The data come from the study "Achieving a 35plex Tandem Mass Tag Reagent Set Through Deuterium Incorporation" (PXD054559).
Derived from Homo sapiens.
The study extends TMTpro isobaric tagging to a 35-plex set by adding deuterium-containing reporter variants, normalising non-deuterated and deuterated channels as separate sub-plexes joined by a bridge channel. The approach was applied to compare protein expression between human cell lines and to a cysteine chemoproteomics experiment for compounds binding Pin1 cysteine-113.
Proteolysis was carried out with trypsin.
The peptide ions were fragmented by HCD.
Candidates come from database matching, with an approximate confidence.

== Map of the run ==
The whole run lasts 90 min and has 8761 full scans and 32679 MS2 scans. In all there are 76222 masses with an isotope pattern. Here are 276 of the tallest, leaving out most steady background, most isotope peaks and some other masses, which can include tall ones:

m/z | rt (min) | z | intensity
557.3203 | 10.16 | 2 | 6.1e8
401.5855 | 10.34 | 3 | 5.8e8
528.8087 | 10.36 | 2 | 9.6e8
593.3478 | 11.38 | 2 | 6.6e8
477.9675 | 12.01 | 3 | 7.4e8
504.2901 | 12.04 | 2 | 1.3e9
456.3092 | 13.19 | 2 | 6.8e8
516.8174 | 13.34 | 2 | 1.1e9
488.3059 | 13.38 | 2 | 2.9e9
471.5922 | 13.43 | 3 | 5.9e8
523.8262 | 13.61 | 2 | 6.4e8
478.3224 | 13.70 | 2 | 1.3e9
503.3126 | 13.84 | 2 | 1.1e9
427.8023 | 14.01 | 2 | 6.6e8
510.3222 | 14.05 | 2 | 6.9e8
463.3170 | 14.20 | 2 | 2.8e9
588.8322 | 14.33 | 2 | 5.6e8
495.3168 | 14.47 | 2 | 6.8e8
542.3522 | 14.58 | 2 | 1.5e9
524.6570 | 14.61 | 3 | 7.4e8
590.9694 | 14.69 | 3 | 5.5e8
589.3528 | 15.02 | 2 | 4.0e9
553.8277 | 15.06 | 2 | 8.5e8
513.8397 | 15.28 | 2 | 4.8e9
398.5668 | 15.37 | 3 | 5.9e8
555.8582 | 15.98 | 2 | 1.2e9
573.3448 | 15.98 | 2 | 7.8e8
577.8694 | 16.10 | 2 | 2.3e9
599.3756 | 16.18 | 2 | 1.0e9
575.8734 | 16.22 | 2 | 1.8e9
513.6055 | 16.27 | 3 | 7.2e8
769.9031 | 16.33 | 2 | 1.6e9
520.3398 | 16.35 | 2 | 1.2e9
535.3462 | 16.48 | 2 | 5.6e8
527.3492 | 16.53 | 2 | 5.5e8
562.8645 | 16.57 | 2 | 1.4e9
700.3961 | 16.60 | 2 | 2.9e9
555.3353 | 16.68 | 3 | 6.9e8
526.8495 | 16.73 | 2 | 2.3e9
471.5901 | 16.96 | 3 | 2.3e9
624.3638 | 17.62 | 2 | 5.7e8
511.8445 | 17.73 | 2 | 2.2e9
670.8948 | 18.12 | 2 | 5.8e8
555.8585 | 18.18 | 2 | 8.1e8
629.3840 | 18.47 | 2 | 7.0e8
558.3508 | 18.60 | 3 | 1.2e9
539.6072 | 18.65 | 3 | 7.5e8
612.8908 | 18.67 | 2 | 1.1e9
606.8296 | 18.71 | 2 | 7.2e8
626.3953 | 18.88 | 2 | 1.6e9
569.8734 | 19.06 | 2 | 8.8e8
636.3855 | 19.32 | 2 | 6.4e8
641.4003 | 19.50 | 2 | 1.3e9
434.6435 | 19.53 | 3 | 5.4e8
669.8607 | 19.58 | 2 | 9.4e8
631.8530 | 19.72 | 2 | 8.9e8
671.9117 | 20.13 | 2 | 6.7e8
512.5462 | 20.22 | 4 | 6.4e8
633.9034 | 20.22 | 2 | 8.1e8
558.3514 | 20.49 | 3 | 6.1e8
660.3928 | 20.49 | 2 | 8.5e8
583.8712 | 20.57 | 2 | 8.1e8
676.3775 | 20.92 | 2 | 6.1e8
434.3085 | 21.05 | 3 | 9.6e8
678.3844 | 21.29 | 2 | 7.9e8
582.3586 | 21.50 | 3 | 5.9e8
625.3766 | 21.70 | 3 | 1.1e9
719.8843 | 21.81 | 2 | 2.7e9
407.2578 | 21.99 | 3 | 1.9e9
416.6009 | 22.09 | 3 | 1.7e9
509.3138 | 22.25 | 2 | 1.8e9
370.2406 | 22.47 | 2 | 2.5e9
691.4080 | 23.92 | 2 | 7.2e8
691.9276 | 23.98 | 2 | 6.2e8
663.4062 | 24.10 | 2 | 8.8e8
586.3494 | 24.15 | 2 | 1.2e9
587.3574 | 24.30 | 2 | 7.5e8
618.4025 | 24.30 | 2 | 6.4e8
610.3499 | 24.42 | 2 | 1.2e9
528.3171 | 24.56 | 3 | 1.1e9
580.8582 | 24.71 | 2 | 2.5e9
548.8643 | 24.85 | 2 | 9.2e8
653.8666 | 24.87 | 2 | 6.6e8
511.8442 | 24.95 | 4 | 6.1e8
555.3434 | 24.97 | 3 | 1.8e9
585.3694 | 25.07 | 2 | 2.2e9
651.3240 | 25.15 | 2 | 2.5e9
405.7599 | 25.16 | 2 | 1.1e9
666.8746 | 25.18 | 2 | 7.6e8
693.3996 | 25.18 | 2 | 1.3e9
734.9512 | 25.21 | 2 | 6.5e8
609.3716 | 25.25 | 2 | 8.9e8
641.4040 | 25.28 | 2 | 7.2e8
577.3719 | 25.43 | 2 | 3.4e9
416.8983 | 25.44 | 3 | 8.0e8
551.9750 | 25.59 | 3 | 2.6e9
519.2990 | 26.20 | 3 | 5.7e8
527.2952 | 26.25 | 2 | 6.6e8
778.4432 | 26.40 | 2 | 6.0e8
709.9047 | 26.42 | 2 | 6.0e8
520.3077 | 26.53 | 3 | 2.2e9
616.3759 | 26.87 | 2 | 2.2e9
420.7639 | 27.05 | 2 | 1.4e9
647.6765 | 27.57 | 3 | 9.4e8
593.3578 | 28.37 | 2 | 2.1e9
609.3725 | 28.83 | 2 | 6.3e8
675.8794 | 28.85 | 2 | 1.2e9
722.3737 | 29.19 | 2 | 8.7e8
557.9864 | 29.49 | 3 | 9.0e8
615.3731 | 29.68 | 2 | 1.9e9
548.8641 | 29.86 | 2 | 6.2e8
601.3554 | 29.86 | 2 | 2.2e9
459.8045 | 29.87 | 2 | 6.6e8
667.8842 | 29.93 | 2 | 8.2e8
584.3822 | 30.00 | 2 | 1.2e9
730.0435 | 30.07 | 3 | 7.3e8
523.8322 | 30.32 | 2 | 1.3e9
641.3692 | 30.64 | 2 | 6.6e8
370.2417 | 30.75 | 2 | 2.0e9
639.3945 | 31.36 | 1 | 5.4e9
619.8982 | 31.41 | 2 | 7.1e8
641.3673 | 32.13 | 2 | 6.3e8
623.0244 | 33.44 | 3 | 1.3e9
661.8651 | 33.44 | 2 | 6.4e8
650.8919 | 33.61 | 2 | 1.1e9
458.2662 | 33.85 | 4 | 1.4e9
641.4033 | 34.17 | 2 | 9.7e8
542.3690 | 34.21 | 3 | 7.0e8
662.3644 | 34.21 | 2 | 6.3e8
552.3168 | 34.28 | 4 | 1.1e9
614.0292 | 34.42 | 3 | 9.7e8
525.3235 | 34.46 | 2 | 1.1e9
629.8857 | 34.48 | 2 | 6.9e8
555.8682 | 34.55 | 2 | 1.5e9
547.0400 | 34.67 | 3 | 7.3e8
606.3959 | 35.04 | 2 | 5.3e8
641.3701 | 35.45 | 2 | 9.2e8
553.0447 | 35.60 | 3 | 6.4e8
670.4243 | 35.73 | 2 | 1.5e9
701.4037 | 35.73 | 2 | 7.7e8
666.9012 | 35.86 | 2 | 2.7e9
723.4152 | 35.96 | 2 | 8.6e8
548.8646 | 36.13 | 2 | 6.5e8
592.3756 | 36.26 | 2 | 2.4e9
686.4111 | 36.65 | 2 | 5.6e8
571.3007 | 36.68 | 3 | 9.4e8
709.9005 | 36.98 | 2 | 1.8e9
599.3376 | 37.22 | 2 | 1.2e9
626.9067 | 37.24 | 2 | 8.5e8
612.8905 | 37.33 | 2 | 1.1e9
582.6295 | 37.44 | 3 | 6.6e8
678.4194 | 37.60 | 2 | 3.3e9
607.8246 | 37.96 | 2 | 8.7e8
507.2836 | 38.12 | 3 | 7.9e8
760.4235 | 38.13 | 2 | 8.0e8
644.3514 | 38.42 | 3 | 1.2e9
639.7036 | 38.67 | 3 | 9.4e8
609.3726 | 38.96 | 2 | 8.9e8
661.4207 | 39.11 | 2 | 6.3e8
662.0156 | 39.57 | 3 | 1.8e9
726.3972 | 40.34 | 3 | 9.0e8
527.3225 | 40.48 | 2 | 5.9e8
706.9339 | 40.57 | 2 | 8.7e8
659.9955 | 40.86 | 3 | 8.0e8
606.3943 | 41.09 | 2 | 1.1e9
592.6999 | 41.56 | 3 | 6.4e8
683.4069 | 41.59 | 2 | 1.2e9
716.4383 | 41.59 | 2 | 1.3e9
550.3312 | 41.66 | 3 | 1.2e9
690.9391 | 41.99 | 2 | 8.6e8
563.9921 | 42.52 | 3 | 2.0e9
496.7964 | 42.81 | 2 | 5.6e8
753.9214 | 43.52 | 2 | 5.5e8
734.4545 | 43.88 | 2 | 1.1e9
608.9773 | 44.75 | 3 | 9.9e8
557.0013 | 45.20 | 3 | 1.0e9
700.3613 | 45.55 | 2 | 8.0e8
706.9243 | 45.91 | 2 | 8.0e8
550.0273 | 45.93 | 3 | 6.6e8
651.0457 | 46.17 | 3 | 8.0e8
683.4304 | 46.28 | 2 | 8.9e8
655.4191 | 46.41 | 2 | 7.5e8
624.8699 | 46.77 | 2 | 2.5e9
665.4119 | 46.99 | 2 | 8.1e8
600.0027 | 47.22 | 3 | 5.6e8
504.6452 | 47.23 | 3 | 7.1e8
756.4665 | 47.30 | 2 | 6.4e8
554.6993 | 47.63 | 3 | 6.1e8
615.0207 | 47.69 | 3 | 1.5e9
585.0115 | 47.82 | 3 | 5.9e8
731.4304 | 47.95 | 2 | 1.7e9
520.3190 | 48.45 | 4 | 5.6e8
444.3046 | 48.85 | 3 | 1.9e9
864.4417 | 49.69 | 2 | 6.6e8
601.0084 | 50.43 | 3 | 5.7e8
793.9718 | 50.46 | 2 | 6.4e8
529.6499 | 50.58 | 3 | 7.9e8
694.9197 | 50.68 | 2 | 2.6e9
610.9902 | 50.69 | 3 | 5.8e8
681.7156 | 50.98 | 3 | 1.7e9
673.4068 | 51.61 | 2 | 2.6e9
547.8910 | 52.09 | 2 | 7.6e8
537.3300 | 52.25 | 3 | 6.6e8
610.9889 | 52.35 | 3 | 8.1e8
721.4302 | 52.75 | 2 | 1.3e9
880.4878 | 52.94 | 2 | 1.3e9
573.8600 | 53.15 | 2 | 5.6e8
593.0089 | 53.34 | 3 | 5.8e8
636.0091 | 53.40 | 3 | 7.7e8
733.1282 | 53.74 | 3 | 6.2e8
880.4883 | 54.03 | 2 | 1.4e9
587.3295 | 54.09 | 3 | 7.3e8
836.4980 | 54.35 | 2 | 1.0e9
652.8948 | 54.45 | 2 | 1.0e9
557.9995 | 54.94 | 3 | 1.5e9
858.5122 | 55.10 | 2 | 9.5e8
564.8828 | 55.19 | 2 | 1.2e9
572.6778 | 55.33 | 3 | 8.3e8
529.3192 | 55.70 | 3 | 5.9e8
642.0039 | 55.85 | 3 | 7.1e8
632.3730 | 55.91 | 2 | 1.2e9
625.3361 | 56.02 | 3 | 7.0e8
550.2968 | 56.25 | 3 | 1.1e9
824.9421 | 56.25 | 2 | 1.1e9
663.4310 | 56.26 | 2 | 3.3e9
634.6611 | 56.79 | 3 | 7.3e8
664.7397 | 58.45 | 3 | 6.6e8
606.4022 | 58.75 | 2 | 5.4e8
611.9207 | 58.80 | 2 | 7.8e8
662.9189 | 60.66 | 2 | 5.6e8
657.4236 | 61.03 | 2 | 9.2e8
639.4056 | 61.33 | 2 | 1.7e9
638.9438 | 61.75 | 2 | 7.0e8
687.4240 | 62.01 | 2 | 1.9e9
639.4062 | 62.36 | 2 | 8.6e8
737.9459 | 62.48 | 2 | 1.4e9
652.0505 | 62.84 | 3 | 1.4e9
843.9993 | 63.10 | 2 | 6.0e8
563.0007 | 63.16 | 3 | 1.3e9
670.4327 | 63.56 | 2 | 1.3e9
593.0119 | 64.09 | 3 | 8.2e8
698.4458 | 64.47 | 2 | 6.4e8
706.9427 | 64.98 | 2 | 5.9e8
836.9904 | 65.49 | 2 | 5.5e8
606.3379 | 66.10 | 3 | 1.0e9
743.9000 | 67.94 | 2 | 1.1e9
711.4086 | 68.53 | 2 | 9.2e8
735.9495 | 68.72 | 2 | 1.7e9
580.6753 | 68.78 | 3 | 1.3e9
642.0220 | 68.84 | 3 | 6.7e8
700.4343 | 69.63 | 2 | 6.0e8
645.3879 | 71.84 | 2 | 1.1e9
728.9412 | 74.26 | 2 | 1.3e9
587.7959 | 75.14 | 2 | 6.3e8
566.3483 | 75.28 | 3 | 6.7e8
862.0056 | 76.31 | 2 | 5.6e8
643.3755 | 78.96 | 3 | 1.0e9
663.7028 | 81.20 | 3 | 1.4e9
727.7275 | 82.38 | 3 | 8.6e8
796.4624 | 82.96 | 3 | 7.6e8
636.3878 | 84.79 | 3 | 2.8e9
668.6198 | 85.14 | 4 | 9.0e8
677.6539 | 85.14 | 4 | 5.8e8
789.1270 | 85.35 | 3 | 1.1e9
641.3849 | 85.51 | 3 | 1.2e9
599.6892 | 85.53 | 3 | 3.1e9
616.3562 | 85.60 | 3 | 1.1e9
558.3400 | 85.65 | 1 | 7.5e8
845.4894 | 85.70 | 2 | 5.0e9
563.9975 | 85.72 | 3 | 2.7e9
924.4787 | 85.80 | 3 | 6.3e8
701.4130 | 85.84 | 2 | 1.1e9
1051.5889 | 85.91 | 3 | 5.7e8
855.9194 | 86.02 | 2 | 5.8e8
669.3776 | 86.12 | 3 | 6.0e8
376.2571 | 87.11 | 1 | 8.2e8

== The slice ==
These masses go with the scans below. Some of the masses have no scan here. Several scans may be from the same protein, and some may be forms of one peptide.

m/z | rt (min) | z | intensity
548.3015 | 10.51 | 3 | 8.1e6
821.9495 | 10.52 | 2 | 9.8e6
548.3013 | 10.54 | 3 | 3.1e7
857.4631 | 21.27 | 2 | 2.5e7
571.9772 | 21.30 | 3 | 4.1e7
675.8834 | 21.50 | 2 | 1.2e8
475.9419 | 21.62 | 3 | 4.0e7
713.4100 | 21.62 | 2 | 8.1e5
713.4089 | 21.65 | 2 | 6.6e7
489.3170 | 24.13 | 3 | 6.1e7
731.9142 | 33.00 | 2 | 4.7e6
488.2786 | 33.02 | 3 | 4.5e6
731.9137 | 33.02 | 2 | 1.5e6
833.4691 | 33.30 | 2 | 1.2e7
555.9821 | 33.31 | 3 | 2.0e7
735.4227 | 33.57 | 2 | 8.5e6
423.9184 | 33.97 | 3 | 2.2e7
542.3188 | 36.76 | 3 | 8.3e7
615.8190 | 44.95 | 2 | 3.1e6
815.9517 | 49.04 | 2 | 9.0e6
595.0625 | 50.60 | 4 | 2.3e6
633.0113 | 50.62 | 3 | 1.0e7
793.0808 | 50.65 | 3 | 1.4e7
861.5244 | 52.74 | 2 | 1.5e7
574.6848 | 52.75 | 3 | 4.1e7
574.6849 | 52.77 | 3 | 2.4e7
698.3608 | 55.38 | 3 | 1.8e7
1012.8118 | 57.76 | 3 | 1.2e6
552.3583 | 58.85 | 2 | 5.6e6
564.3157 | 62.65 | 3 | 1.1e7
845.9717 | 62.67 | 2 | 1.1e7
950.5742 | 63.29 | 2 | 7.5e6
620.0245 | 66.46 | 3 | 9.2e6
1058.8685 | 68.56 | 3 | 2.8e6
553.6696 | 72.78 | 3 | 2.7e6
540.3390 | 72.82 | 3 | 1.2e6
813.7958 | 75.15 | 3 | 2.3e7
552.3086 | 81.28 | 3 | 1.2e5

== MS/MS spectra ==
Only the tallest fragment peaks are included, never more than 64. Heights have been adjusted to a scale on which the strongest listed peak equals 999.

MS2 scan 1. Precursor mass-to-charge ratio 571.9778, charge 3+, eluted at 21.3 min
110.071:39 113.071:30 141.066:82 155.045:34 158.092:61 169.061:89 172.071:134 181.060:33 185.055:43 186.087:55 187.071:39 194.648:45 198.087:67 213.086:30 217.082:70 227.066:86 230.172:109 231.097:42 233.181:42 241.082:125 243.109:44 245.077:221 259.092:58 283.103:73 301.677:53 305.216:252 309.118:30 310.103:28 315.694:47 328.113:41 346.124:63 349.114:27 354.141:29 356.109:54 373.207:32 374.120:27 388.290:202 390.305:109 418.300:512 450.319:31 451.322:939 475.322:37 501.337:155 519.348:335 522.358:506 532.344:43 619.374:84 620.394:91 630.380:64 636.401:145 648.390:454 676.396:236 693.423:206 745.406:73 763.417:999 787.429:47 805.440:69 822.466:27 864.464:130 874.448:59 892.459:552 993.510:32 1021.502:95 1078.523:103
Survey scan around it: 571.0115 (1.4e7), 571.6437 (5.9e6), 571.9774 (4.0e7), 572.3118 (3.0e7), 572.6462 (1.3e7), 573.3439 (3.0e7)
Annotated peaks:
158.09,internal NA-CO
169.06,internal EG-H2O
172.07,internal GN
186.09,internal NA
187.07,internal EG
213.09,internal TE-H2O
217.08,internal ED-CO
227.07,internal ED-H2O
231.10,internal TE
241.08,internal EE-H2O
243.11,internal GNA
245.08,internal ED
259.09,internal EE
305.22,tag ion
328.11,internal TED-H2O
346.12,internal TED
356.11,internal EDE-H2O
374.12,internal EDE
390.31,a(1)
418.30,b(1)
451.32,y(1)
501.34,b(2)-H2O
519.35,b(2)
522.36,y(2)
619.37,y(3)-NH3
620.39,a(3)
630.38,b(3)-H2O
636.40,y(3)
648.39,b(3)
676.40,y(4)-NH3
693.42,y(4)
745.41,b(4)-H2O
763.42,b(4)
805.44,y(5)-NH3
822.47,y(5)
864.46,a(5)
874.45,b(5)-H2O
892.46,b(5)
993.51,a(6)
1021.50,b(6)
1078.52,b(7)
Suggested sequence: [TMTpro]-LTEDEEGNAK[TMTpro] (99%)
From: Pyruvate dehydrogenase protein X component, mitochondrial (PDHX, O00330)

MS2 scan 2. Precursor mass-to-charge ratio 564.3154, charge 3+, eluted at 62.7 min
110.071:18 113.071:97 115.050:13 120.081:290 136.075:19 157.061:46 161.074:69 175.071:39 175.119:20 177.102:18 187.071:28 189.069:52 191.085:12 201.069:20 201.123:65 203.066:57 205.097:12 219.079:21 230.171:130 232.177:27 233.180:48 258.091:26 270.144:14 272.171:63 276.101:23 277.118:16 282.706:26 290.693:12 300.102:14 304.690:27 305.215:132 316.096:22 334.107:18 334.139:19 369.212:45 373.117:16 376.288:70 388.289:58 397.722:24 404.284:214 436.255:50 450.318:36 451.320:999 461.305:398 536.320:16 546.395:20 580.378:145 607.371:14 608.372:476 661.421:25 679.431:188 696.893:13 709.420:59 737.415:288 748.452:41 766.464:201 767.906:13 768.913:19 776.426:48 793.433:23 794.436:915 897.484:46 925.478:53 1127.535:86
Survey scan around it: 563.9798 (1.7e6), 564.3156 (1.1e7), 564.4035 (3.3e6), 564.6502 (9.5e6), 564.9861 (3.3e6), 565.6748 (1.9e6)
Annotated peaks:
120.08,imm. F
161.07,internal GM-CO
175.07,internal SD-CO
177.10,internal GF-CO
187.07,internal EG
189.07,internal GM
191.09,internal MS-CO
201.07,internal MS-H2O
203.07,internal SD
205.10,internal GF
219.08,internal MS
258.09,internal GMS-H2O
276.10,internal GMS
277.12,internal FE
282.71,y(2)^2
305.22,tag ion
316.10,internal MSD-H2O
334.11,internal MSD
334.14,internal GFE
376.29,a(1)
404.28,b(1)
451.32,y(1)
461.31,b(2)
546.40,y(2)-H2O
580.38,a(3)
608.37,b(3)
661.42,y(3)-H2O
679.43,y(3)
709.42,a(4)
737.42,b(4)
748.45,y(4)-H2O
766.46,y(4)
776.43,b(5)-H2O
794.44,b(5)
897.48,a(6)
925.48,b(6)
1127.54,b(8)
Suggested sequence: [TMTpro]-VGFEGMSDLK[TMTpro] (99%)
From: E3 ubiquitin-protein ligase MIB1 (MIB1, Q86YT6)

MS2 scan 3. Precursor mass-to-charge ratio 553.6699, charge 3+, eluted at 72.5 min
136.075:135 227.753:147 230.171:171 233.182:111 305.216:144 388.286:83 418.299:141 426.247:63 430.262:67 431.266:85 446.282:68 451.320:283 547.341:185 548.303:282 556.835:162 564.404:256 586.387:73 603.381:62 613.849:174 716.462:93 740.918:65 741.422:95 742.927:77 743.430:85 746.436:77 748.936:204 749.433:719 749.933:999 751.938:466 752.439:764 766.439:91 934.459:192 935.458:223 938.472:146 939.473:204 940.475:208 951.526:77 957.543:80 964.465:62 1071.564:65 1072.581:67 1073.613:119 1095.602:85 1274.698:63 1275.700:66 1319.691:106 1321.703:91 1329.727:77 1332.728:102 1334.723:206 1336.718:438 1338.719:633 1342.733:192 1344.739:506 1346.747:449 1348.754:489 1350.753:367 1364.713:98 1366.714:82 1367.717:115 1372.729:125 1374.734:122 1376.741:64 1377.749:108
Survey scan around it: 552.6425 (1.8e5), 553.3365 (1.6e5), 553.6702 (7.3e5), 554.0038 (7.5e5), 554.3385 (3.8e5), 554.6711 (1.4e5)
Annotated peaks:
305.22,tag ion
418.30,b(1)
451.32,y(1)
547.34,b(2)
556.84,y(7)^2
564.40,y(2)
746.44,b(4)
1095.60,b(7)
Suggested sequence: [TMTpro]-LEAQLVDLK[TMTpro] with a sodium ion in place of a proton (+21.982 Da) (unlocalised) (40%) / other (60%)
From: Golgi-associated PDZ and coiled-coil motif-containing protein (GOPC, Q9HD26), if the peptide is right

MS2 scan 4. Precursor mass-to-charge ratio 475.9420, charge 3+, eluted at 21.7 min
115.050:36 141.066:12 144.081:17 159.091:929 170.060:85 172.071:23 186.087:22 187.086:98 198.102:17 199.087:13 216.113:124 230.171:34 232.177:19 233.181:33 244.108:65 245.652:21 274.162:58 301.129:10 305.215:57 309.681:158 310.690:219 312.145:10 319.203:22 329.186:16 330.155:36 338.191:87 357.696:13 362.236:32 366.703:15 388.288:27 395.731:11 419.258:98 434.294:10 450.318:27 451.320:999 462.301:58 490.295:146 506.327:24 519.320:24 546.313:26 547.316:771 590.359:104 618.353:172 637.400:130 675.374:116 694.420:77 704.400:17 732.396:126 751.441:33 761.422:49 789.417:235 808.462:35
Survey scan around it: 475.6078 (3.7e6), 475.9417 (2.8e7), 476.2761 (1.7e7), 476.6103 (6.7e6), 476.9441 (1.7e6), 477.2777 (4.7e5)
Annotated peaks:
115.05,internal GG
159.09,imm. W
172.07,internal GGG
186.09,internal GAG
216.11,internal GW-CO
244.11,internal GW
301.13,internal GGW
305.22,tag ion
310.69,y(2)-NH3^2
319.20,y(2)^2
362.24,b(1)
419.26,b(2)
434.29,y(1)-NH3
451.32,y(1)
462.30,a(3)
490.30,b(3)
519.32,a(4)
547.32,b(4)
590.36,a(5)
618.35,b(5)
637.40,y(2)
675.37,b(6)
694.42,y(3)
704.40,a(7)
732.40,b(7)
751.44,y(4)
761.42,a(8)
789.42,b(8)
808.46,y(5)
Suggested sequence: [TMTpro]-GGAGAGGGWK[TMTpro] (99%)
From: Golgi apparatus protein 1 (GLG1, Q92896)

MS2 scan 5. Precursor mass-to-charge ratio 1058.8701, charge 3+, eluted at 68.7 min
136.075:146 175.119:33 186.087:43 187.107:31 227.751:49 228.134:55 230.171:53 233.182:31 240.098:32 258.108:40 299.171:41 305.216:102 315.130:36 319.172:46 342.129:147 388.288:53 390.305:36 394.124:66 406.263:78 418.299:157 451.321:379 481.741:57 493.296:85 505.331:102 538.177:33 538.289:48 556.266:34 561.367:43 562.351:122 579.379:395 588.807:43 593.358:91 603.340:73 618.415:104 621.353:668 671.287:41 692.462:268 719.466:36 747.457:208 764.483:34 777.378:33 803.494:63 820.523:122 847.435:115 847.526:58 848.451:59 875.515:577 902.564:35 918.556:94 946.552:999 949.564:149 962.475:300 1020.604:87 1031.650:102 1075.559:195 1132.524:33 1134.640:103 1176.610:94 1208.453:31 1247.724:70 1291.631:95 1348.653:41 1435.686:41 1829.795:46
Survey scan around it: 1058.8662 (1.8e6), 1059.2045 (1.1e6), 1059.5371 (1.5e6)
Annotated peaks:
136.08,imm. Y
186.09,internal NA
228.13,internal LN
240.10,internal EQ-H2O
258.11,internal EQ
299.17,internal LNA
305.22,tag ion
315.13,internal NAE
342.13,internal PED
394.12,internal YDD
406.26,b(1)
451.32,y(1)
493.30,b(2)
561.37,y(2)-H2O
562.35,y(2)-NH3
579.38,y(2)
593.36,a(3)
603.34,b(3)-H2O
621.35,b(3)
671.29,internal PEDLTD
692.46,y(3)
803.49,y(4)-NH3
820.52,y(4)
949.56,y(5)
962.48,b(6)
1020.60,y(6)
1075.56,b(7)
1134.64,y(7)
1176.61,b(8)
1247.72,y(8)
1291.63,b(9)
1348.65,b(10)
1435.69,b(11)
Suggested sequence: [TMTpro]-TSQPEDLTDGSYDDVLNAEQLQK[TMTpro] (99%)
From: Armadillo repeat-containing protein 10 (ARMC10, Q8N2F6)

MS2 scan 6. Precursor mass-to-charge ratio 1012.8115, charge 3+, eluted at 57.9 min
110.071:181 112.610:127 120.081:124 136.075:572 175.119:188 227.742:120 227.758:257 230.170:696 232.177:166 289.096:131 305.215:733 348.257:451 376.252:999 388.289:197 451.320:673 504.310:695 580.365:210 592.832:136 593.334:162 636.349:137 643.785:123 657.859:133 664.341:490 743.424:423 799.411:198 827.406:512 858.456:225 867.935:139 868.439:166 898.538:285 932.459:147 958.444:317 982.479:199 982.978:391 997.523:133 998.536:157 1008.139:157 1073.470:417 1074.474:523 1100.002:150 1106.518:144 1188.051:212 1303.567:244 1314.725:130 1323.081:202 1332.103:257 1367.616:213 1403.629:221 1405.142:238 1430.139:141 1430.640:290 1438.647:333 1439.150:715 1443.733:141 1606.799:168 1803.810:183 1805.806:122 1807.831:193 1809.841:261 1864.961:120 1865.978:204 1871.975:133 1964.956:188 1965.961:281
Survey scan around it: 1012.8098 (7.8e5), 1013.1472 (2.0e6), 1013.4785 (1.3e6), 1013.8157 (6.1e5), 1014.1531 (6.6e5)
Annotated peaks:
136.08,imm. Y
305.22,tag ion
348.26,a(1)
376.25,b(1)
451.32,y(1)
504.31,b(2)
580.37,y(2)
592.83,y(7)^2
593.33,y(7)^2+i
636.35,a(3)
664.34,b(3)
743.42,y(3)
799.41,a(4)
827.41,b(4)
858.46,y(4)
958.44,b(5)
982.48,y(13)^2
982.98,y(13)^2+i
997.52,y(5)-NH3
1073.47,b(6)
1074.47,b(6)+i
1303.57,b(8)
Suggested sequence: [TMTpro]-AQC[Carbamidomethyl]YMDTEQYEEAVRDYEK[TMTpro] (99%)
From: DnaJ homolog subfamily C member 7 (DNAJC7, Q99615)

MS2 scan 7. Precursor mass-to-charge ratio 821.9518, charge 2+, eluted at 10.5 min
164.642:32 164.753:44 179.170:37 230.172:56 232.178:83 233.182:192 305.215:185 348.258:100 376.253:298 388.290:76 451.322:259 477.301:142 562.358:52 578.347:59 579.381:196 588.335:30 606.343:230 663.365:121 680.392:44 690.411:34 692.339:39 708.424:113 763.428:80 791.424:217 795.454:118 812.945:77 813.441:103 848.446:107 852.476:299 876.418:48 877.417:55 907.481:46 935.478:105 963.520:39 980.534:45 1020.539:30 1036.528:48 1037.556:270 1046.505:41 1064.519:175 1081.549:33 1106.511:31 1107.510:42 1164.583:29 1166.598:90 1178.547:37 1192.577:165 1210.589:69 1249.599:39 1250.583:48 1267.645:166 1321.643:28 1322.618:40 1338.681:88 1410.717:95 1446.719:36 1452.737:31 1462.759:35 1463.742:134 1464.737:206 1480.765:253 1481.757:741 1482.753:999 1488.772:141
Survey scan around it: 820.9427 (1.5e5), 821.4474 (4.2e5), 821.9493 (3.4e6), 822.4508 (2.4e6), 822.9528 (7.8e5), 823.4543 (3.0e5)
Annotated peaks:
305.22,tag ion
348.26,a(1)
376.25,b(1)
451.32,y(1)
477.30,b(2)
562.36,y(2)-NH3
578.35,a(3)
579.38,y(2)
588.34,b(3)-H2O
606.34,b(3)
663.37,b(4)
690.41,y(3)-H2O
708.42,y(3)
763.43,a(5)
791.42,b(5)
795.45,y(4)
812.95,parent-H2O^2
813.44,parent-NH3^2
848.45,b(6)
852.48,y(5)
907.48,a(7)
935.48,b(7)
980.53,y(6)
1020.54,y(7)-NH3
1036.53,a(8)
1037.56,y(7)
1046.51,b(8)-H2O
1064.52,b(8)
1164.58,a(9)
1166.60,y(8)
1192.58,b(9)
1267.65,y(9)
Suggested sequence: [TMTpro]-ATEGQGSEQK[TMTpro] (99%)
From: Antithrombin-III (SERPINC1, P41361, Bos taurus), a common contaminant

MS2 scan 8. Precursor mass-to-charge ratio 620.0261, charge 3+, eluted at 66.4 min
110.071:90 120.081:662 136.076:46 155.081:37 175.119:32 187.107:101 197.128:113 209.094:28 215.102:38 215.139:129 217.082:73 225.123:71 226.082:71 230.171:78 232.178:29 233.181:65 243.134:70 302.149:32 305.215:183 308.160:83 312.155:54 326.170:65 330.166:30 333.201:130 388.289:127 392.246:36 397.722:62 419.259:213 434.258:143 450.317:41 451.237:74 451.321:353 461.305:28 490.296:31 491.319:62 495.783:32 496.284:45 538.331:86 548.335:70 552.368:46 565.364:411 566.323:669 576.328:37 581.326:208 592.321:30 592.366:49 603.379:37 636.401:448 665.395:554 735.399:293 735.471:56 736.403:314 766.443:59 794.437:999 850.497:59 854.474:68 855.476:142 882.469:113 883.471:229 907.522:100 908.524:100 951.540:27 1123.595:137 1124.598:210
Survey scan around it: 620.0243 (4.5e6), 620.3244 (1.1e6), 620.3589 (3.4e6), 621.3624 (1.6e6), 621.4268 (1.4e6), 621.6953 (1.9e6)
Annotated peaks:
120.08,imm. F
187.11,internal DV-CO
197.13,internal LT-H2O
215.10,internal DV
215.14,internal LT
217.08,internal TD
225.12,internal EL-H2O
243.13,internal EL
305.22,tag ion
312.16,internal LTD-H2O
330.17,internal LTD
419.26,b(1)
451.32,y(1)
538.33,a(2)
548.34,y(2)-NH3
565.36,y(2)
566.32,b(2)
636.40,y(3)
665.40,b(3)
735.47,y(4)
766.44,a(4)
794.44,b(4)
850.50,y(5)
907.52,b(5)
908.52,b(5)+i
951.54,y(6)
1123.60,b(7)
Suggested sequence: [TMTpro]-NFVELTDVANK[TMTpro] (99%)
From: Bifunctional 3'-5' exonuclease/ATP-dependent helicase WRN (WRN, Q14191)

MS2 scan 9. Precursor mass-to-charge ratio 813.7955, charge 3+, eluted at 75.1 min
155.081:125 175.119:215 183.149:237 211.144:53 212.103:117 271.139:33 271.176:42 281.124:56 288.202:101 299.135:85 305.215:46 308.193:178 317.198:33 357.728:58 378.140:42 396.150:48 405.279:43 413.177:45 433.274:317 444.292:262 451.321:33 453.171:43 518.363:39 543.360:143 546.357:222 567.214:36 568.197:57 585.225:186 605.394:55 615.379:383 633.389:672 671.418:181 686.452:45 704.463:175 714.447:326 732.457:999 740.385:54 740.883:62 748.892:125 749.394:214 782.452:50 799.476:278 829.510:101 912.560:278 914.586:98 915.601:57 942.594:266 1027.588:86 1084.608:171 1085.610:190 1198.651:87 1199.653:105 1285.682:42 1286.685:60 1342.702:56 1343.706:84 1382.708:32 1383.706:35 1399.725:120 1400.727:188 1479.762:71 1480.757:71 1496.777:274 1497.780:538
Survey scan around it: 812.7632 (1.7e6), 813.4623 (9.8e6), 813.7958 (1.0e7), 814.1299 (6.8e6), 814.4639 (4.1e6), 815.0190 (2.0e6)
Annotated peaks:
155.08,internal PG
175.12,y(1)
183.15,internal PI-CO
211.14,internal PI
212.10,internal PGG
271.18,y(2)-NH3
288.20,y(2)
299.14,internal PGGS
305.22,tag ion
405.28,a(1)
413.18,internal PGGSN
433.27,b(1)
444.29,y(4)
518.36,a(2)
543.36,y(5)
546.36,b(2)
605.39,a(3)
615.38,b(3)-H2O
633.39,b(3)
671.42,y(6)
704.46,a(4)
714.45,b(4)-H2O
732.46,b(4)
740.39,y(15)-NH3^2
740.88,y(15)-NH3^2+i
748.89,y(15)^2
749.39,y(15)^2+i
782.45,y(7)-NH3
799.48,y(7)
829.51,b(5)
912.56,y(8)
942.59,b(6)
1027.59,y(9)
1084.61,y(10)
1085.61,y(10)+i
1198.65,y(11)
1199.65,y(11)+i
1285.68,y(12)
1286.69,y(12)+i
1342.70,y(13)
1343.71,y(13)+i
1382.71,y(14)-NH3
1383.71,y(14)-NH3+i
1399.73,y(14)
1400.73,y(14)+i
1479.76,y(15)-NH3
1480.76,y(15)-NH3+i
1496.78,y(15)
1497.78,y(15)+i
Suggested sequence: [TMTpro]-QLSVPIPGGSNGDIQQVGVIR with an M+1 precursor (99%)
From: E3 ubiquitin-protein ligase TRIM33 (TRIM33, Q9UPN9)

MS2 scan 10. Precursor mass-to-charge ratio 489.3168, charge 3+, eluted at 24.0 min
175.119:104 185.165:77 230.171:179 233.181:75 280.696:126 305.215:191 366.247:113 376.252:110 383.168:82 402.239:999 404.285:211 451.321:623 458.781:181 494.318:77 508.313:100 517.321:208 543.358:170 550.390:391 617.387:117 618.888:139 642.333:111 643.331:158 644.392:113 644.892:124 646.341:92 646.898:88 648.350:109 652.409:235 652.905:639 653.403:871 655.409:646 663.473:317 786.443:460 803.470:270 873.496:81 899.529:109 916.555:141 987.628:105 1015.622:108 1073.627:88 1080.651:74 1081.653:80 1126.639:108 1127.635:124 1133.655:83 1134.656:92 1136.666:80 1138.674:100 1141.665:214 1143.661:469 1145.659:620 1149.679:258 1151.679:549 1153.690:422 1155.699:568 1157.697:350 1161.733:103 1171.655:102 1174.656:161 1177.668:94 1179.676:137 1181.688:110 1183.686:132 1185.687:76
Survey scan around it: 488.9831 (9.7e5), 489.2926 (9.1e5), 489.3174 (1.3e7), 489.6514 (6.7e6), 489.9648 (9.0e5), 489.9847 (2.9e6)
Annotated peaks:
280.70,b(2)^2
305.22,tag ion
402.24,b(4)^2
404.29,b(1)
451.32,y(1)
458.78,b(5)^2
508.31,b(6)^2
543.36,b(2)-NH3
550.39,y(2)
663.47,y(3)
786.44,b(4)-NH3
803.47,b(4)
899.53,b(5)-NH3
916.56,b(5)
987.63,a(6)
1015.62,b(6)
Suggested sequence: [TMTpro]-VRQDLVK[TMTpro] (99%)
From: Pyruvate dehydrogenase protein X component, mitochondrial (PDHX, O00330)

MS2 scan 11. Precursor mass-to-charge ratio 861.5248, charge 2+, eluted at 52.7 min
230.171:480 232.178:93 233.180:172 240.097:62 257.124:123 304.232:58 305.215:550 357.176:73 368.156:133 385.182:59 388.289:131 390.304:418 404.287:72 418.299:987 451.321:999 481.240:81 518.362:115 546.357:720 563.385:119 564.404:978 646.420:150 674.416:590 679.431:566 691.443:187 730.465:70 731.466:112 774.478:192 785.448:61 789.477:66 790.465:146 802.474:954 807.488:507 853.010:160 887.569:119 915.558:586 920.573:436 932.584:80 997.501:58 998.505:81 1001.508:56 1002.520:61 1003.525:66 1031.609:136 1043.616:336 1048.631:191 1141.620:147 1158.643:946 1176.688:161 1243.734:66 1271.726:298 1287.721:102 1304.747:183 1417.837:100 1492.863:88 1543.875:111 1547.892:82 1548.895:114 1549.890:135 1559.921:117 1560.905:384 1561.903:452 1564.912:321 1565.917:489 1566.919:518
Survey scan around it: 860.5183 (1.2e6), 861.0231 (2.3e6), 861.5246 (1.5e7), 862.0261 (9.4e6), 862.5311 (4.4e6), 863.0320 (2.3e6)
Annotated peaks:
257.12,internal QQ
305.22,tag ion
357.18,internal LQD
385.18,internal QQQ
390.30,a(1)
418.30,b(1)
451.32,y(1)
518.36,a(2)
546.36,b(2)
564.40,y(2)
646.42,a(3)
674.42,b(3)
679.43,y(3)
774.48,a(4)
785.45,b(4)-NH3
789.48,y(4)-H2O
790.47,y(4)-NH3
802.47,b(4)
807.49,y(4)
853.01,parent-NH3^2
887.57,a(5)
915.56,b(5)
920.57,y(5)
1031.61,y(6)-NH3
1043.62,b(6)
1048.63,y(6)
1141.62,b(7)-NH3
1158.64,b(7)
1176.69,y(7)
1243.73,a(8)
1271.73,b(8)
1287.72,y(8)-NH3
1304.75,y(8)
Suggested sequence: [TMTpro]-LQQQLQDIK[TMTpro] (99%)
From: E3 ubiquitin-protein ligase MIB1 (MIB1, Q86YT6)

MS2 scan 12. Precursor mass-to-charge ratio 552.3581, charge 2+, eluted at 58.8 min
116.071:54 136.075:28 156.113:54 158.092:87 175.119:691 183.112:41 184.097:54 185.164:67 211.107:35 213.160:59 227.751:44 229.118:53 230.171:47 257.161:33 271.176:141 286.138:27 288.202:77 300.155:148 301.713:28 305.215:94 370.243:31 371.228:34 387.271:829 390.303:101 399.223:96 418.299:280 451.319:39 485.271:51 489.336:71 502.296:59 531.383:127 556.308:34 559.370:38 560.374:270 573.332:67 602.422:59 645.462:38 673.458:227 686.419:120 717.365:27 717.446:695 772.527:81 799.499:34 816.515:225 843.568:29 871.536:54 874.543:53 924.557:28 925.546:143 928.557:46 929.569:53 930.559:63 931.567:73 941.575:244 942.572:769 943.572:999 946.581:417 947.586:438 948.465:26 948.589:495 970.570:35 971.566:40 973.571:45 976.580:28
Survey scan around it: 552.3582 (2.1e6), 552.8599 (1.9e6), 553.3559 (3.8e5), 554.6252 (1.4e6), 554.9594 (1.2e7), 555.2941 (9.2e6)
Annotated peaks:
158.09,y(1)-NH3
175.12,y(1)
271.18,y(2)-NH3
286.14,internal ADV
288.20,y(2)
300.16,internal IAD
305.22,tag ion
370.24,y(3)-NH3
387.27,y(3)
390.30,a(1)
399.22,internal IADV
418.30,b(1)
485.27,y(4)-NH3
502.30,y(4)
531.38,b(2)
556.31,y(5)-NH3
573.33,y(5)
602.42,b(3)
686.42,y(6)
717.45,b(4)
816.52,b(5)
Suggested sequence: [TMTpro]-IIADVIR (99%)
From: Bifunctional 3'-5' exonuclease/ATP-dependent helicase WRN (WRN, Q14191)

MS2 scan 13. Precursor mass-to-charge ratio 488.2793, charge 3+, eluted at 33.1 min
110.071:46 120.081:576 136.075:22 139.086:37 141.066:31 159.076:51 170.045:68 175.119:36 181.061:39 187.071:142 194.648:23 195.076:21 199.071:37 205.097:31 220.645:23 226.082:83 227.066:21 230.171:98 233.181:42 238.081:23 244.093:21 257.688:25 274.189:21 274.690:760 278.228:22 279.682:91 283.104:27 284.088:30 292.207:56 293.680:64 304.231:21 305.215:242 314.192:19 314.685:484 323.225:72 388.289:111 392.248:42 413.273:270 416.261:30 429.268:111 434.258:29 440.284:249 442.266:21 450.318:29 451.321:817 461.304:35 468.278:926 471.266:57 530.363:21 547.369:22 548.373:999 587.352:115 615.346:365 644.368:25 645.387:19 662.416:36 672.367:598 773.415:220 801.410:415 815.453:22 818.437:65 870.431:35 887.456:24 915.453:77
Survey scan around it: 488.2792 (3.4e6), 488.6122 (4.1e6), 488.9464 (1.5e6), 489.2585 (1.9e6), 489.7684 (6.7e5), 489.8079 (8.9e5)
Annotated peaks:
120.08,imm. F
136.08,imm. Y
159.08,internal GE-CO
187.07,internal GE
205.10,internal FG
226.08,internal EN-H2O
244.09,internal EN
274.69,y(2)^2
305.22,tag ion
440.28,a(1)
451.32,y(1)
468.28,b(1)
530.36,y(2)-H2O
548.37,y(2)
587.35,a(2)
615.35,b(2)
644.37,a(3)
645.39,y(3)-NH3
662.42,y(3)
672.37,b(3)
773.42,a(4)
801.41,b(4)
887.46,a(5)
915.45,b(5)
Suggested sequence: [TMTpro]-YFGENPK[TMTpro] (99%)
From: Formin-like protein 2 (FMNL2, Q96PY5) (or a close relative)

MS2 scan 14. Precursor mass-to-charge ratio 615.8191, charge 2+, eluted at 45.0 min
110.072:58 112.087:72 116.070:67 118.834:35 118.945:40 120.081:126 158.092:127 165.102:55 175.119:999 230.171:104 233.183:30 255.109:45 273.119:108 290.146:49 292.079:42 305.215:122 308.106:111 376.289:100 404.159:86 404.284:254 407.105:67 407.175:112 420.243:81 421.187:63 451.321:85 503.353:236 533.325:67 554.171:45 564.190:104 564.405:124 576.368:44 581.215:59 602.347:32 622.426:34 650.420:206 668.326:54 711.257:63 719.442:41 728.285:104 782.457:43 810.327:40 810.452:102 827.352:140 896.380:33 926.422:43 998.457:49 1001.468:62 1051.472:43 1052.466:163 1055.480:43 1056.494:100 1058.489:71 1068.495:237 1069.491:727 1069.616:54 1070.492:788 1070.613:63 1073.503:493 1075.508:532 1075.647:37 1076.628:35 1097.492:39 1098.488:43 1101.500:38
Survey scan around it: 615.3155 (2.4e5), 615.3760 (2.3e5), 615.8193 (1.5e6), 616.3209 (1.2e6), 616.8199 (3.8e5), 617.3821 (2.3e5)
Annotated peaks:
112.09,imm. R-NH3
120.08,imm. F
158.09,y(1)-NH3
175.12,y(1)
273.12,y(2)-NH3
290.15,y(2)
305.22,tag ion
376.29,a(1)
404.16,y(3)-NH3
404.28,b(1)
407.11,internal C[Carbamidomethyl]MD
407.18,internal VFC[Carbamidomethyl]
421.19,y(3)
503.35,b(2)
554.17,internal FC[Carbamidomethyl]MD
564.19,y(4)-NH3
581.22,y(4)
622.43,a(3)
650.42,b(3)
711.26,y(5)-NH3
728.29,y(5)
782.46,a(4)
810.33,y(6)-NH3
810.45,b(4)
827.35,y(6)
Suggested sequence: [TMTpro]-VVFC[Carbamidomethyl]MDR (99%)
From: DnaJ homolog subfamily C member 7 (DNAJC7, Q99615)

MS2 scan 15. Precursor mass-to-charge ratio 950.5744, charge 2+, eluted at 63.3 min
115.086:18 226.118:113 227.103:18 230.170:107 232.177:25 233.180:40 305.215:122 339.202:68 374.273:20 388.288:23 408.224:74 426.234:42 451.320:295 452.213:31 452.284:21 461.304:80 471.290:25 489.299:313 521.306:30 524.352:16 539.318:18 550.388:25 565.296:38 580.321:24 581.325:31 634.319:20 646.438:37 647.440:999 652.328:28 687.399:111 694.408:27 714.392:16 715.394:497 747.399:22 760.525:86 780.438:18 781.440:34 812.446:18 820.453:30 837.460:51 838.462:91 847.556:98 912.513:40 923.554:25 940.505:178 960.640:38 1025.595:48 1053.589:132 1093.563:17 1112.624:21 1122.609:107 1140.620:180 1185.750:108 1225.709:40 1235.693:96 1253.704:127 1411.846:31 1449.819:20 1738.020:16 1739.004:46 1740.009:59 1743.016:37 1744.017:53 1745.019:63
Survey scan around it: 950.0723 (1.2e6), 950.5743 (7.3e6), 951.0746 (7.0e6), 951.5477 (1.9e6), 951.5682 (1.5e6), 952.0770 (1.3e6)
Annotated peaks:
226.12,internal PQ
227.10,internal PE
305.22,tag ion
339.20,internal PQI
374.27,a(1)
426.23,internal PQIS
451.32,y(1)
452.21,internal PEPQ
461.30,a(2)
471.29,b(2)-H2O
489.30,b(2)
539.32,internal PQISI
550.39,y(2)
565.30,internal PEPQI
647.44,y(3)
652.33,internal PEPQIS
687.40,a(4)
715.39,b(4)
760.53,y(4)
812.45,b(5)
847.56,y(5)
912.51,a(6)
940.51,b(6)
960.64,y(6)
1025.60,a(7)
1053.59,b(7)
1112.62,a(8)
1122.61,b(8)-H2O
1140.62,b(8)
1185.75,y(8)
1225.71,a(9)
1235.69,b(9)-H2O
1253.70,b(9)
1411.85,y(10)
1449.82,b(11)
Suggested sequence: [TMTpro]-PSPEPQISIPVK[TMTpro] (99%)
From: Pyruvate dehydrogenase protein X component, mitochondrial (PDHX, O00330)

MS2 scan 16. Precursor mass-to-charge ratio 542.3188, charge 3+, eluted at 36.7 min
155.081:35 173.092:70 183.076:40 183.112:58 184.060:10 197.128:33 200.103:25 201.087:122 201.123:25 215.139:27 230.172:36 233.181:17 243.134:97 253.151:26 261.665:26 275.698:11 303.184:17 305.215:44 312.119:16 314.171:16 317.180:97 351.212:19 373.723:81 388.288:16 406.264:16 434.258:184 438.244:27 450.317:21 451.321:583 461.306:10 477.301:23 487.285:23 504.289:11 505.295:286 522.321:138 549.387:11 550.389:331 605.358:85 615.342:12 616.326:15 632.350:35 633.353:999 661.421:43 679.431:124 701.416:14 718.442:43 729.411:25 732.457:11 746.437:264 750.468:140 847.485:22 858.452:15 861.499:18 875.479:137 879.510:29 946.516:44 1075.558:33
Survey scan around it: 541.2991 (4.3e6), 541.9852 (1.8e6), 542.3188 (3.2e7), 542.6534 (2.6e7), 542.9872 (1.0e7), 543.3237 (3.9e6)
Annotated peaks:
173.09,internal EA-CO
183.08,internal EA-H2O
200.10,internal AQ
201.09,internal EA
215.14,internal LE-CO
243.13,internal LE
275.70,y(2)^2
305.22,tag ion
314.17,internal LEA
406.26,a(1)
434.26,b(1)
451.32,y(1)
477.30,a(2)
487.29,b(2)-H2O
505.30,b(2)
550.39,y(2)
605.36,a(3)
615.34,b(3)-H2O
616.33,b(3)-NH3
633.35,b(3)
661.42,y(3)-H2O
679.43,y(3)
718.44,a(4)
729.41,b(4)-NH3
732.46,y(4)-H2O
746.44,b(4)
750.47,y(4)
847.49,a(5)
858.45,b(5)-NH3
861.50,y(5)-H2O
875.48,b(5)
879.51,y(5)
946.52,b(6)
1075.56,b(7)
Suggested sequence: [TMTpro]-EAQLEAEVK[TMTpro] (99%)
From: Golgi-associated PDZ and coiled-coil motif-containing protein (GOPC, Q9HD26)

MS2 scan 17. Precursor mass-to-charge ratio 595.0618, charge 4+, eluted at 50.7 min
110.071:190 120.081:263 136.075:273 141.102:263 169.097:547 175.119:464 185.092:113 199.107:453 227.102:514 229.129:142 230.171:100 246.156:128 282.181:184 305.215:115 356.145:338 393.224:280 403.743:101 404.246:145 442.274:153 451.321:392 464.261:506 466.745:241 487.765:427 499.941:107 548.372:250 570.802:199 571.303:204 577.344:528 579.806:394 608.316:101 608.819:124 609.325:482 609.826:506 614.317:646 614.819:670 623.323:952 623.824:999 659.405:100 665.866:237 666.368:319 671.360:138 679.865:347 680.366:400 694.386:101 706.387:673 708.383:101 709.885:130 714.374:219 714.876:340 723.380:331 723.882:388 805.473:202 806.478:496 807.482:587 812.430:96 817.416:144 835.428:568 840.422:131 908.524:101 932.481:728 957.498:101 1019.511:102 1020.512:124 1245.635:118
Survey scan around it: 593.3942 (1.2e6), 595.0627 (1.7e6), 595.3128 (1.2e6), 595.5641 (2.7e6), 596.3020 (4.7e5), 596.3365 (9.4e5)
Annotated peaks:
120.08,imm. F
175.12,y(1)
185.09,internal PS
199.11,internal PE-CO
227.10,internal PE
229.13,y(2)-NH3
246.16,y(2)
305.22,tag ion
356.15,internal PEE
393.22,y(3)
464.26,y(4)
466.75,y(8)^2
487.77,b(6)^2
570.80,b(8)-H2O^2
571.30,b(8)-H2O^2+i
577.34,y(5)
579.81,b(8)^2
614.32,b(9)-H2O^2
614.82,b(9)-H2O^2+i
623.32,b(9)^2
623.82,b(9)^2+i
679.87,b(10)^2
680.37,b(10)^2+i
706.39,y(6)
714.37,b(11)-H2O^2
714.88,b(11)-H2O^2+i
723.38,b(11)^2
723.88,b(11)^2+i
817.42,y(7)-H2O
835.43,y(7)
932.48,y(8)
957.50,b(15)^2
1019.51,y(9)
1020.51,y(9)+i
1245.64,b(9)
Suggested sequence: [TMTpro]-TRPEGEPSSLSPEELAFAR (99%)
From: DNA replication complex GINS protein SLD5 (GINS4, Q9BRT9)

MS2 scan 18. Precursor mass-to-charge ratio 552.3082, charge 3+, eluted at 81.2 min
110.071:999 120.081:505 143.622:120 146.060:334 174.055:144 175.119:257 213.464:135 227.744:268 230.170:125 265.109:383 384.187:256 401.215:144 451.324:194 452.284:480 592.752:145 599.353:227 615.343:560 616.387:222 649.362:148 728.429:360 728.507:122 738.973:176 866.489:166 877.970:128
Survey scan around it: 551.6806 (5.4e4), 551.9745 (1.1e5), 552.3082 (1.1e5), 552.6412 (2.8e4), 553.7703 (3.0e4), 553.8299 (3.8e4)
Annotated peaks: -
Suggested sequence: no reliable match

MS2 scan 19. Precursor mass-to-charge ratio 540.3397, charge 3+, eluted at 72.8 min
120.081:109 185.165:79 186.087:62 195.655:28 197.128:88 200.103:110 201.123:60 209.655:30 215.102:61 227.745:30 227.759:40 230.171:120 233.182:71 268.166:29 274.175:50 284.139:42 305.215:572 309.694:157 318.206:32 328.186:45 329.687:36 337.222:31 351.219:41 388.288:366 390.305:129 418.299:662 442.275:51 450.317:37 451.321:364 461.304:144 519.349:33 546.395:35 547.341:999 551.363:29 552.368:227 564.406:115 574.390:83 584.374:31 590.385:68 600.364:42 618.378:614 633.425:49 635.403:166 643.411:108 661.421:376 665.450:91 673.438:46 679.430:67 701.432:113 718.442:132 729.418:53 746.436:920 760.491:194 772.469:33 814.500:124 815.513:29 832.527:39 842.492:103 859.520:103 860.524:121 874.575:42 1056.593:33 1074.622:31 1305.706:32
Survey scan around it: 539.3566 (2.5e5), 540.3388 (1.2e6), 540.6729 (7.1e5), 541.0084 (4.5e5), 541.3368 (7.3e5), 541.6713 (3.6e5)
Annotated peaks:
200.10,internal AQ
305.22,tag ion
390.31,a(1)
418.30,b(1)
451.32,y(1)
519.35,a(2)
546.40,y(2)-H2O
547.34,b(2)
564.41,y(2)
590.39,a(3)
600.36,b(3)-H2O
618.38,b(3)
643.41,y(3)-H2O
661.42,y(3)
718.44,a(4)
746.44,b(4)
760.49,y(4)
842.49,b(5)-NH3
859.52,b(5)
Suggested sequence: [TMTpro]-LEAQLVD[Dehydrated]LK[TMTpro] (90%)
From: Golgi-associated PDZ and coiled-coil motif-containing protein (GOPC, Q9HD26)

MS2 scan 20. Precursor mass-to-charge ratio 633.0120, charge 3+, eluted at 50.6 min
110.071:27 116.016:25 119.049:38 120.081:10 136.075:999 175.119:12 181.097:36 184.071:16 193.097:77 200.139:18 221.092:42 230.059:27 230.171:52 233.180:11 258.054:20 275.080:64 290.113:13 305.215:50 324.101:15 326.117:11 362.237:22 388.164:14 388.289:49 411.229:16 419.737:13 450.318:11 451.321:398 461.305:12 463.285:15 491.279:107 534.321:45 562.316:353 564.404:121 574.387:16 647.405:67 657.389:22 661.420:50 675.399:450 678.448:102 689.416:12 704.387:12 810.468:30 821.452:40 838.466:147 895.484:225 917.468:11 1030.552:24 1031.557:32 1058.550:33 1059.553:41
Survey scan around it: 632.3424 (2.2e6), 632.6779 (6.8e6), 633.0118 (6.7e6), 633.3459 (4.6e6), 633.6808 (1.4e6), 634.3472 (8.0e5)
Annotated peaks:
136.08,imm. Y
193.10,internal YG-CO
221.09,internal YG
275.08,internal C[Carbamidomethyl]N
305.22,tag ion
324.10,internal YC[Carbamidomethyl]
362.24,b(1)
388.16,internal C[Carbamidomethyl]NL
411.23,y(4)-NH3^2
451.32,y(1)
463.29,a(2)
491.28,b(2)
534.32,a(3)
562.32,b(3)
564.40,y(2)
647.41,a(4)
657.39,b(4)-H2O
661.42,y(3)-NH3
675.40,b(4)
678.45,y(3)
810.47,a(5)
821.45,y(4)-NH3
838.47,b(5)
895.48,b(6)
1030.55,a(7)
1031.56,a(7)+i
1058.55,b(7)
1059.55,b(7)+i
Suggested sequence: [TMTpro]-GEALYGYC[Carbamidomethyl]NLK[TMTpro] with an M+1 precursor (99%)
From: Zinc finger CCCH-type antiviral protein 1-like (ZC3HAV1L, Q96H79)

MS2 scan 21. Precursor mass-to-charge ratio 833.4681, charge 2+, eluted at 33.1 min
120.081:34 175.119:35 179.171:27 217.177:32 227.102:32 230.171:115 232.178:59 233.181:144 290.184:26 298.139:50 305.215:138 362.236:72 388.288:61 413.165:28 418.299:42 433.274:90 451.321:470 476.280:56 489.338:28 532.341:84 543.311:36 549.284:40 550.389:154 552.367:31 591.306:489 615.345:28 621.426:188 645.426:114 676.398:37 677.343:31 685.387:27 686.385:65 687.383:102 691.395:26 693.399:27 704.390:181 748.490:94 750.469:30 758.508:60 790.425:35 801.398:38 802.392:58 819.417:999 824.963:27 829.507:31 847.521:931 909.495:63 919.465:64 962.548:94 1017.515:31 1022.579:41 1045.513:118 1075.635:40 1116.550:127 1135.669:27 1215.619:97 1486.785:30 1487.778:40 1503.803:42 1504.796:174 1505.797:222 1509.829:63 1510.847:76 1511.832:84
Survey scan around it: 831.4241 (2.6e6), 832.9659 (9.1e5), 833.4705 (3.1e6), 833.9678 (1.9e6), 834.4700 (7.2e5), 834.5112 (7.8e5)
Annotated peaks:
227.10,internal PE
298.14,internal PEA
305.22,tag ion
362.24,b(1)
413.17,internal DPEA
451.32,y(1)
476.28,b(2)
550.39,y(2)
591.31,b(3)
621.43,y(3)
676.40,a(4)
686.39,b(4)-H2O
704.39,b(4)
750.47,y(4)
802.39,b(5)-NH3
819.42,b(5)
824.96,parent-NH3^2
829.51,y(5)-H2O
847.52,y(5)
962.55,y(6)
1017.52,a(7)
1045.51,b(7)
1075.64,y(7)
1116.55,b(8)
1215.62,b(9)
Suggested sequence: [TMTpro]-GNDIDPEAVK[TMTpro] (99%)
From: Hepatocyte growth factor receptor (MET, P08581)

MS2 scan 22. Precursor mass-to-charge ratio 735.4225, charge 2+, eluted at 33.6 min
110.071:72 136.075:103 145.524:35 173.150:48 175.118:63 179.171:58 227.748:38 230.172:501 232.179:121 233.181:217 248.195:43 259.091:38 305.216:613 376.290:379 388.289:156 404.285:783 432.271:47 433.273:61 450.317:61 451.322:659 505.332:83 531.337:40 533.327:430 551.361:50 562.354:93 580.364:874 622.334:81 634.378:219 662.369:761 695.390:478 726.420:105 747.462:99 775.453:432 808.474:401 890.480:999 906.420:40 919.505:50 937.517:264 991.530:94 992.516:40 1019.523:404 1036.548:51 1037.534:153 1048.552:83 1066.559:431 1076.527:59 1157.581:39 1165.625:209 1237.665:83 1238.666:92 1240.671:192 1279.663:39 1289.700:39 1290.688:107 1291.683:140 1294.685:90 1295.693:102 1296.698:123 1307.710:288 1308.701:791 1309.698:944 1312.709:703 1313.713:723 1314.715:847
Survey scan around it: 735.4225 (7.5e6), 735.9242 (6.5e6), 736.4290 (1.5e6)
Annotated peaks:
259.09,internal EE
305.22,tag ion
376.29,a(1)
404.29,b(1)
451.32,y(1)
505.33,a(2)
533.33,b(2)
562.35,y(2)-H2O
580.36,y(2)
634.38,a(3)
662.37,b(3)
695.39,y(3)
726.42,parent-H2O^2
747.46,a(4)
775.45,b(4)
808.47,y(4)
890.48,b(5)
919.51,y(5)-H2O
937.52,y(5)
991.53,a(6)
1019.52,b(6)
1048.55,y(6)-H2O
1066.56,y(6)
Suggested sequence: [TMTpro]-VEELDEK[TMTpro] (99%)
From: Neuralized-like protein 4 (NEURL4, Q96JN8)

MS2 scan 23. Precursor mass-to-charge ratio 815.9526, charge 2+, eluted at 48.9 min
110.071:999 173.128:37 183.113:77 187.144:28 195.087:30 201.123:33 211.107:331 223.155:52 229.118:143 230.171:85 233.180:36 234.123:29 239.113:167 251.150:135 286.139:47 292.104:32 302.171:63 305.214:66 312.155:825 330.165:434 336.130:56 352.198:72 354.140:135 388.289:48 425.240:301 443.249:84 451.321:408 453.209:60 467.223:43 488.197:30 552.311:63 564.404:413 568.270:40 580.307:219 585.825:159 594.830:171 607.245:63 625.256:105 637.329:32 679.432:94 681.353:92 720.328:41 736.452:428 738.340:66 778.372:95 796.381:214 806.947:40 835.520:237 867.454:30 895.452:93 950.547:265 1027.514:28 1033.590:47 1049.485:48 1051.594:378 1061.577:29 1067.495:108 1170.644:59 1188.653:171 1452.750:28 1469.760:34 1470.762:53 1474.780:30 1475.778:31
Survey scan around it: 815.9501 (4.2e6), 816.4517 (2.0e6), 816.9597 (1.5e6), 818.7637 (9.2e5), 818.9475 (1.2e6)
Annotated peaks:
110.07,imm. H
201.12,a(2)
211.11,b(2)-H2O
223.16,internal LH-CO
229.12,b(2)
239.11,internal HT
251.15,internal LH
286.14,internal GDI
302.17,a(3)
305.21,tag ion
312.16,b(3)-H2O
330.17,b(3)
336.13,internal HTD-H2O
352.20,internal TLH
354.14,internal HTD
425.24,b(4)-H2O
443.25,b(4)
451.32,y(1)
453.21,internal HTDV
467.22,internal LHTD
552.31,a(5)
564.40,y(2)
580.31,b(5)
585.83,y(8)-H2O^2
594.83,y(8)^2
679.43,y(3)
681.35,b(6)
736.45,y(4)
778.37,b(7)-H2O
796.38,b(7)
806.95,parent-H2O^2
835.52,y(5)
867.45,a(8)
895.45,b(8)
950.55,y(6)
1033.59,y(7)-H2O
1049.49,b(10)-H2O
1051.59,y(7)
1067.50,b(10)
1170.64,y(8)-H2O
1188.65,y(8)
Suggested sequence: [Acetyl]-SVTLHTDVGDIK[TMTpro] (99%)
From: Peptidyl-prolyl cis-trans isomerase-like 3 (PPIL3, Q9H2H8)

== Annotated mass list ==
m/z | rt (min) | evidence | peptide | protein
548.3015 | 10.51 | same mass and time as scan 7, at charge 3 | [TMTpro]-ATEGQGSEQK[TMTpro] | SERPINC1 of Bos taurus, a contaminant
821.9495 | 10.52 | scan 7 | [TMTpro]-ATEGQGSEQK[TMTpro] | SERPINC1 of Bos taurus, a contaminant
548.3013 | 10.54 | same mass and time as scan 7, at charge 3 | [TMTpro]-ATEGQGSEQK[TMTpro] | SERPINC1 of Bos taurus, a contaminant
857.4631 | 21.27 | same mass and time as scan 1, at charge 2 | [TMTpro]-LTEDEEGNAK[TMTpro] | PDHX
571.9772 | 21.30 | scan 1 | [TMTpro]-LTEDEEGNAK[TMTpro] | PDHX
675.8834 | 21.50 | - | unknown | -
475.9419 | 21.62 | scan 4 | [TMTpro]-GGAGAGGGWK[TMTpro] | GLG1
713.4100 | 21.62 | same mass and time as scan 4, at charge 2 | [TMTpro]-GGAGAGGGWK[TMTpro] | GLG1
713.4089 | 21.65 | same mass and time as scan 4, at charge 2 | [TMTpro]-GGAGAGGGWK[TMTpro] | GLG1
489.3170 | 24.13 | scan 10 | [TMTpro]-VRQDLVK[TMTpro] | PDHX
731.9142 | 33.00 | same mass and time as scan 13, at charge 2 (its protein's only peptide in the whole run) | [TMTpro]-YFGENPK[TMTpro] | FMNL2 (or a close relative) (rests on one peptide)
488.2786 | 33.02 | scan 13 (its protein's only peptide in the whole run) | [TMTpro]-YFGENPK[TMTpro] | FMNL2 (or a close relative) (rests on one peptide)
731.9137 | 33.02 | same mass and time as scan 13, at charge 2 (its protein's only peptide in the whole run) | [TMTpro]-YFGENPK[TMTpro] | FMNL2 (or a close relative) (rests on one peptide)
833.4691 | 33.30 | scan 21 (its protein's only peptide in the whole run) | [TMTpro]-GNDIDPEAVK[TMTpro] | MET (rests on one peptide)
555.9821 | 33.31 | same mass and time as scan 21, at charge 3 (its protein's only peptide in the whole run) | [TMTpro]-GNDIDPEAVK[TMTpro] | MET (rests on one peptide)
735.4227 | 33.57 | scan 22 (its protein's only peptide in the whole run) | [TMTpro]-VEELDEK[TMTpro] | NEURL4 (rests on one peptide)
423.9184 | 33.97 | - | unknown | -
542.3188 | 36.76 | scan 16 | [TMTpro]-EAQLEAEVK[TMTpro] | GOPC
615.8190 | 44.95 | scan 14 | [TMTpro]-VVFC[Carbamidomethyl]MDR | DNAJC7
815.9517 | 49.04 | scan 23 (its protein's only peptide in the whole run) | [Acetyl]-SVTLHTDVGDIK[TMTpro] | PPIL3 (rests on one peptide)
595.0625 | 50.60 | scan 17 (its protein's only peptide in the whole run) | [TMTpro]-TRPEGEPSSLSPEELAFAR | GINS4 (rests on one peptide)
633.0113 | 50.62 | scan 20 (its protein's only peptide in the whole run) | [TMTpro]-GEALYGYC[Carbamidomethyl]NLK[TMTpro] with an M+1 precursor | ZC3HAV1L (rests on one peptide)
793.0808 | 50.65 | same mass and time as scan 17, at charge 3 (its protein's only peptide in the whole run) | [TMTpro]-TRPEGEPSSLSPEELAFAR | GINS4 (rests on one peptide)
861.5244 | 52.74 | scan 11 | [TMTpro]-LQQQLQDIK[TMTpro] | MIB1
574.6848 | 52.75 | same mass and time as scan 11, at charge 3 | [TMTpro]-LQQQLQDIK[TMTpro] | MIB1
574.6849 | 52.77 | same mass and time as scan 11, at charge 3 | [TMTpro]-LQQQLQDIK[TMTpro] | MIB1
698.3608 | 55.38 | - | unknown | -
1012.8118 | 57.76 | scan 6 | [TMTpro]-AQC[Carbamidomethyl]YMDTEQYEEAVRDYEK[TMTpro] | DNAJC7
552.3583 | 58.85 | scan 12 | [TMTpro]-IIADVIR | WRN
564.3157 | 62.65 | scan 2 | [TMTpro]-VGFEGMSDLK[TMTpro] | MIB1
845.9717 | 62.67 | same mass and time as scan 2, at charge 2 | [TMTpro]-VGFEGMSDLK[TMTpro] | MIB1
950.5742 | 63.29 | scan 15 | [TMTpro]-PSPEPQISIPVK[TMTpro] | PDHX
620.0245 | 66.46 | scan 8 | [TMTpro]-NFVELTDVANK[TMTpro] | WRN
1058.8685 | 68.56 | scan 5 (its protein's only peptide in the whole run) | [TMTpro]-TSQPEDLTDGSYDDVLNAEQLQK[TMTpro] | ARMC10 (rests on one peptide)
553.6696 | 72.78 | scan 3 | [TMTpro]-LEAQLVDLK[TMTpro] + a sodium ion in place of a proton (+21.982 Da) (site open) (only a guess) | GOPC, if the peptide is right
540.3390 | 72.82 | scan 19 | [TMTpro]-LEAQLVD[Dehydrated]LK[TMTpro] | GOPC
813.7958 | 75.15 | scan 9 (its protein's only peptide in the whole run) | [TMTpro]-QLSVPIPGGSNGDIQQVGVIR with an M+1 precursor | TRIM33 (rests on one peptide)
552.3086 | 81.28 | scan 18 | unknown | -

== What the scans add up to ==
- Scans 1, 10 and 15: 3 peptides of Pyruvate dehydrogenase protein X component, mitochondrial (PDHX, O00330). These scans cover residues 161-172, 315-321 and 451-460 of its 501 residues.
- Scans 2 and 11: 2 peptides of E3 ubiquitin-protein ligase MIB1 (MIB1, Q86YT6). These scans cover residues 207-216 and 950-958 of its 1006 residues.
- Scans 6 and 14: 2 peptides of DnaJ homolog subfamily C member 7 (DNAJC7, Q99615). These scans cover residues 161-167 and 335-353 of its 494 residues.
- Scans 8 and 12: 2 peptides of Bifunctional 3'-5' exonuclease/ATP-dependent helicase WRN (WRN, Q14191). These scans cover residues 157-167 and 1315-1321 of its 1432 residues.
- Scans 16 and 19: 2 peptides of Golgi-associated PDZ and coiled-coil motif-containing protein (GOPC, Q9HD26). These scans cover residues 94-102 and 172-180 of its 462 residues. Scan 3 may belong here too.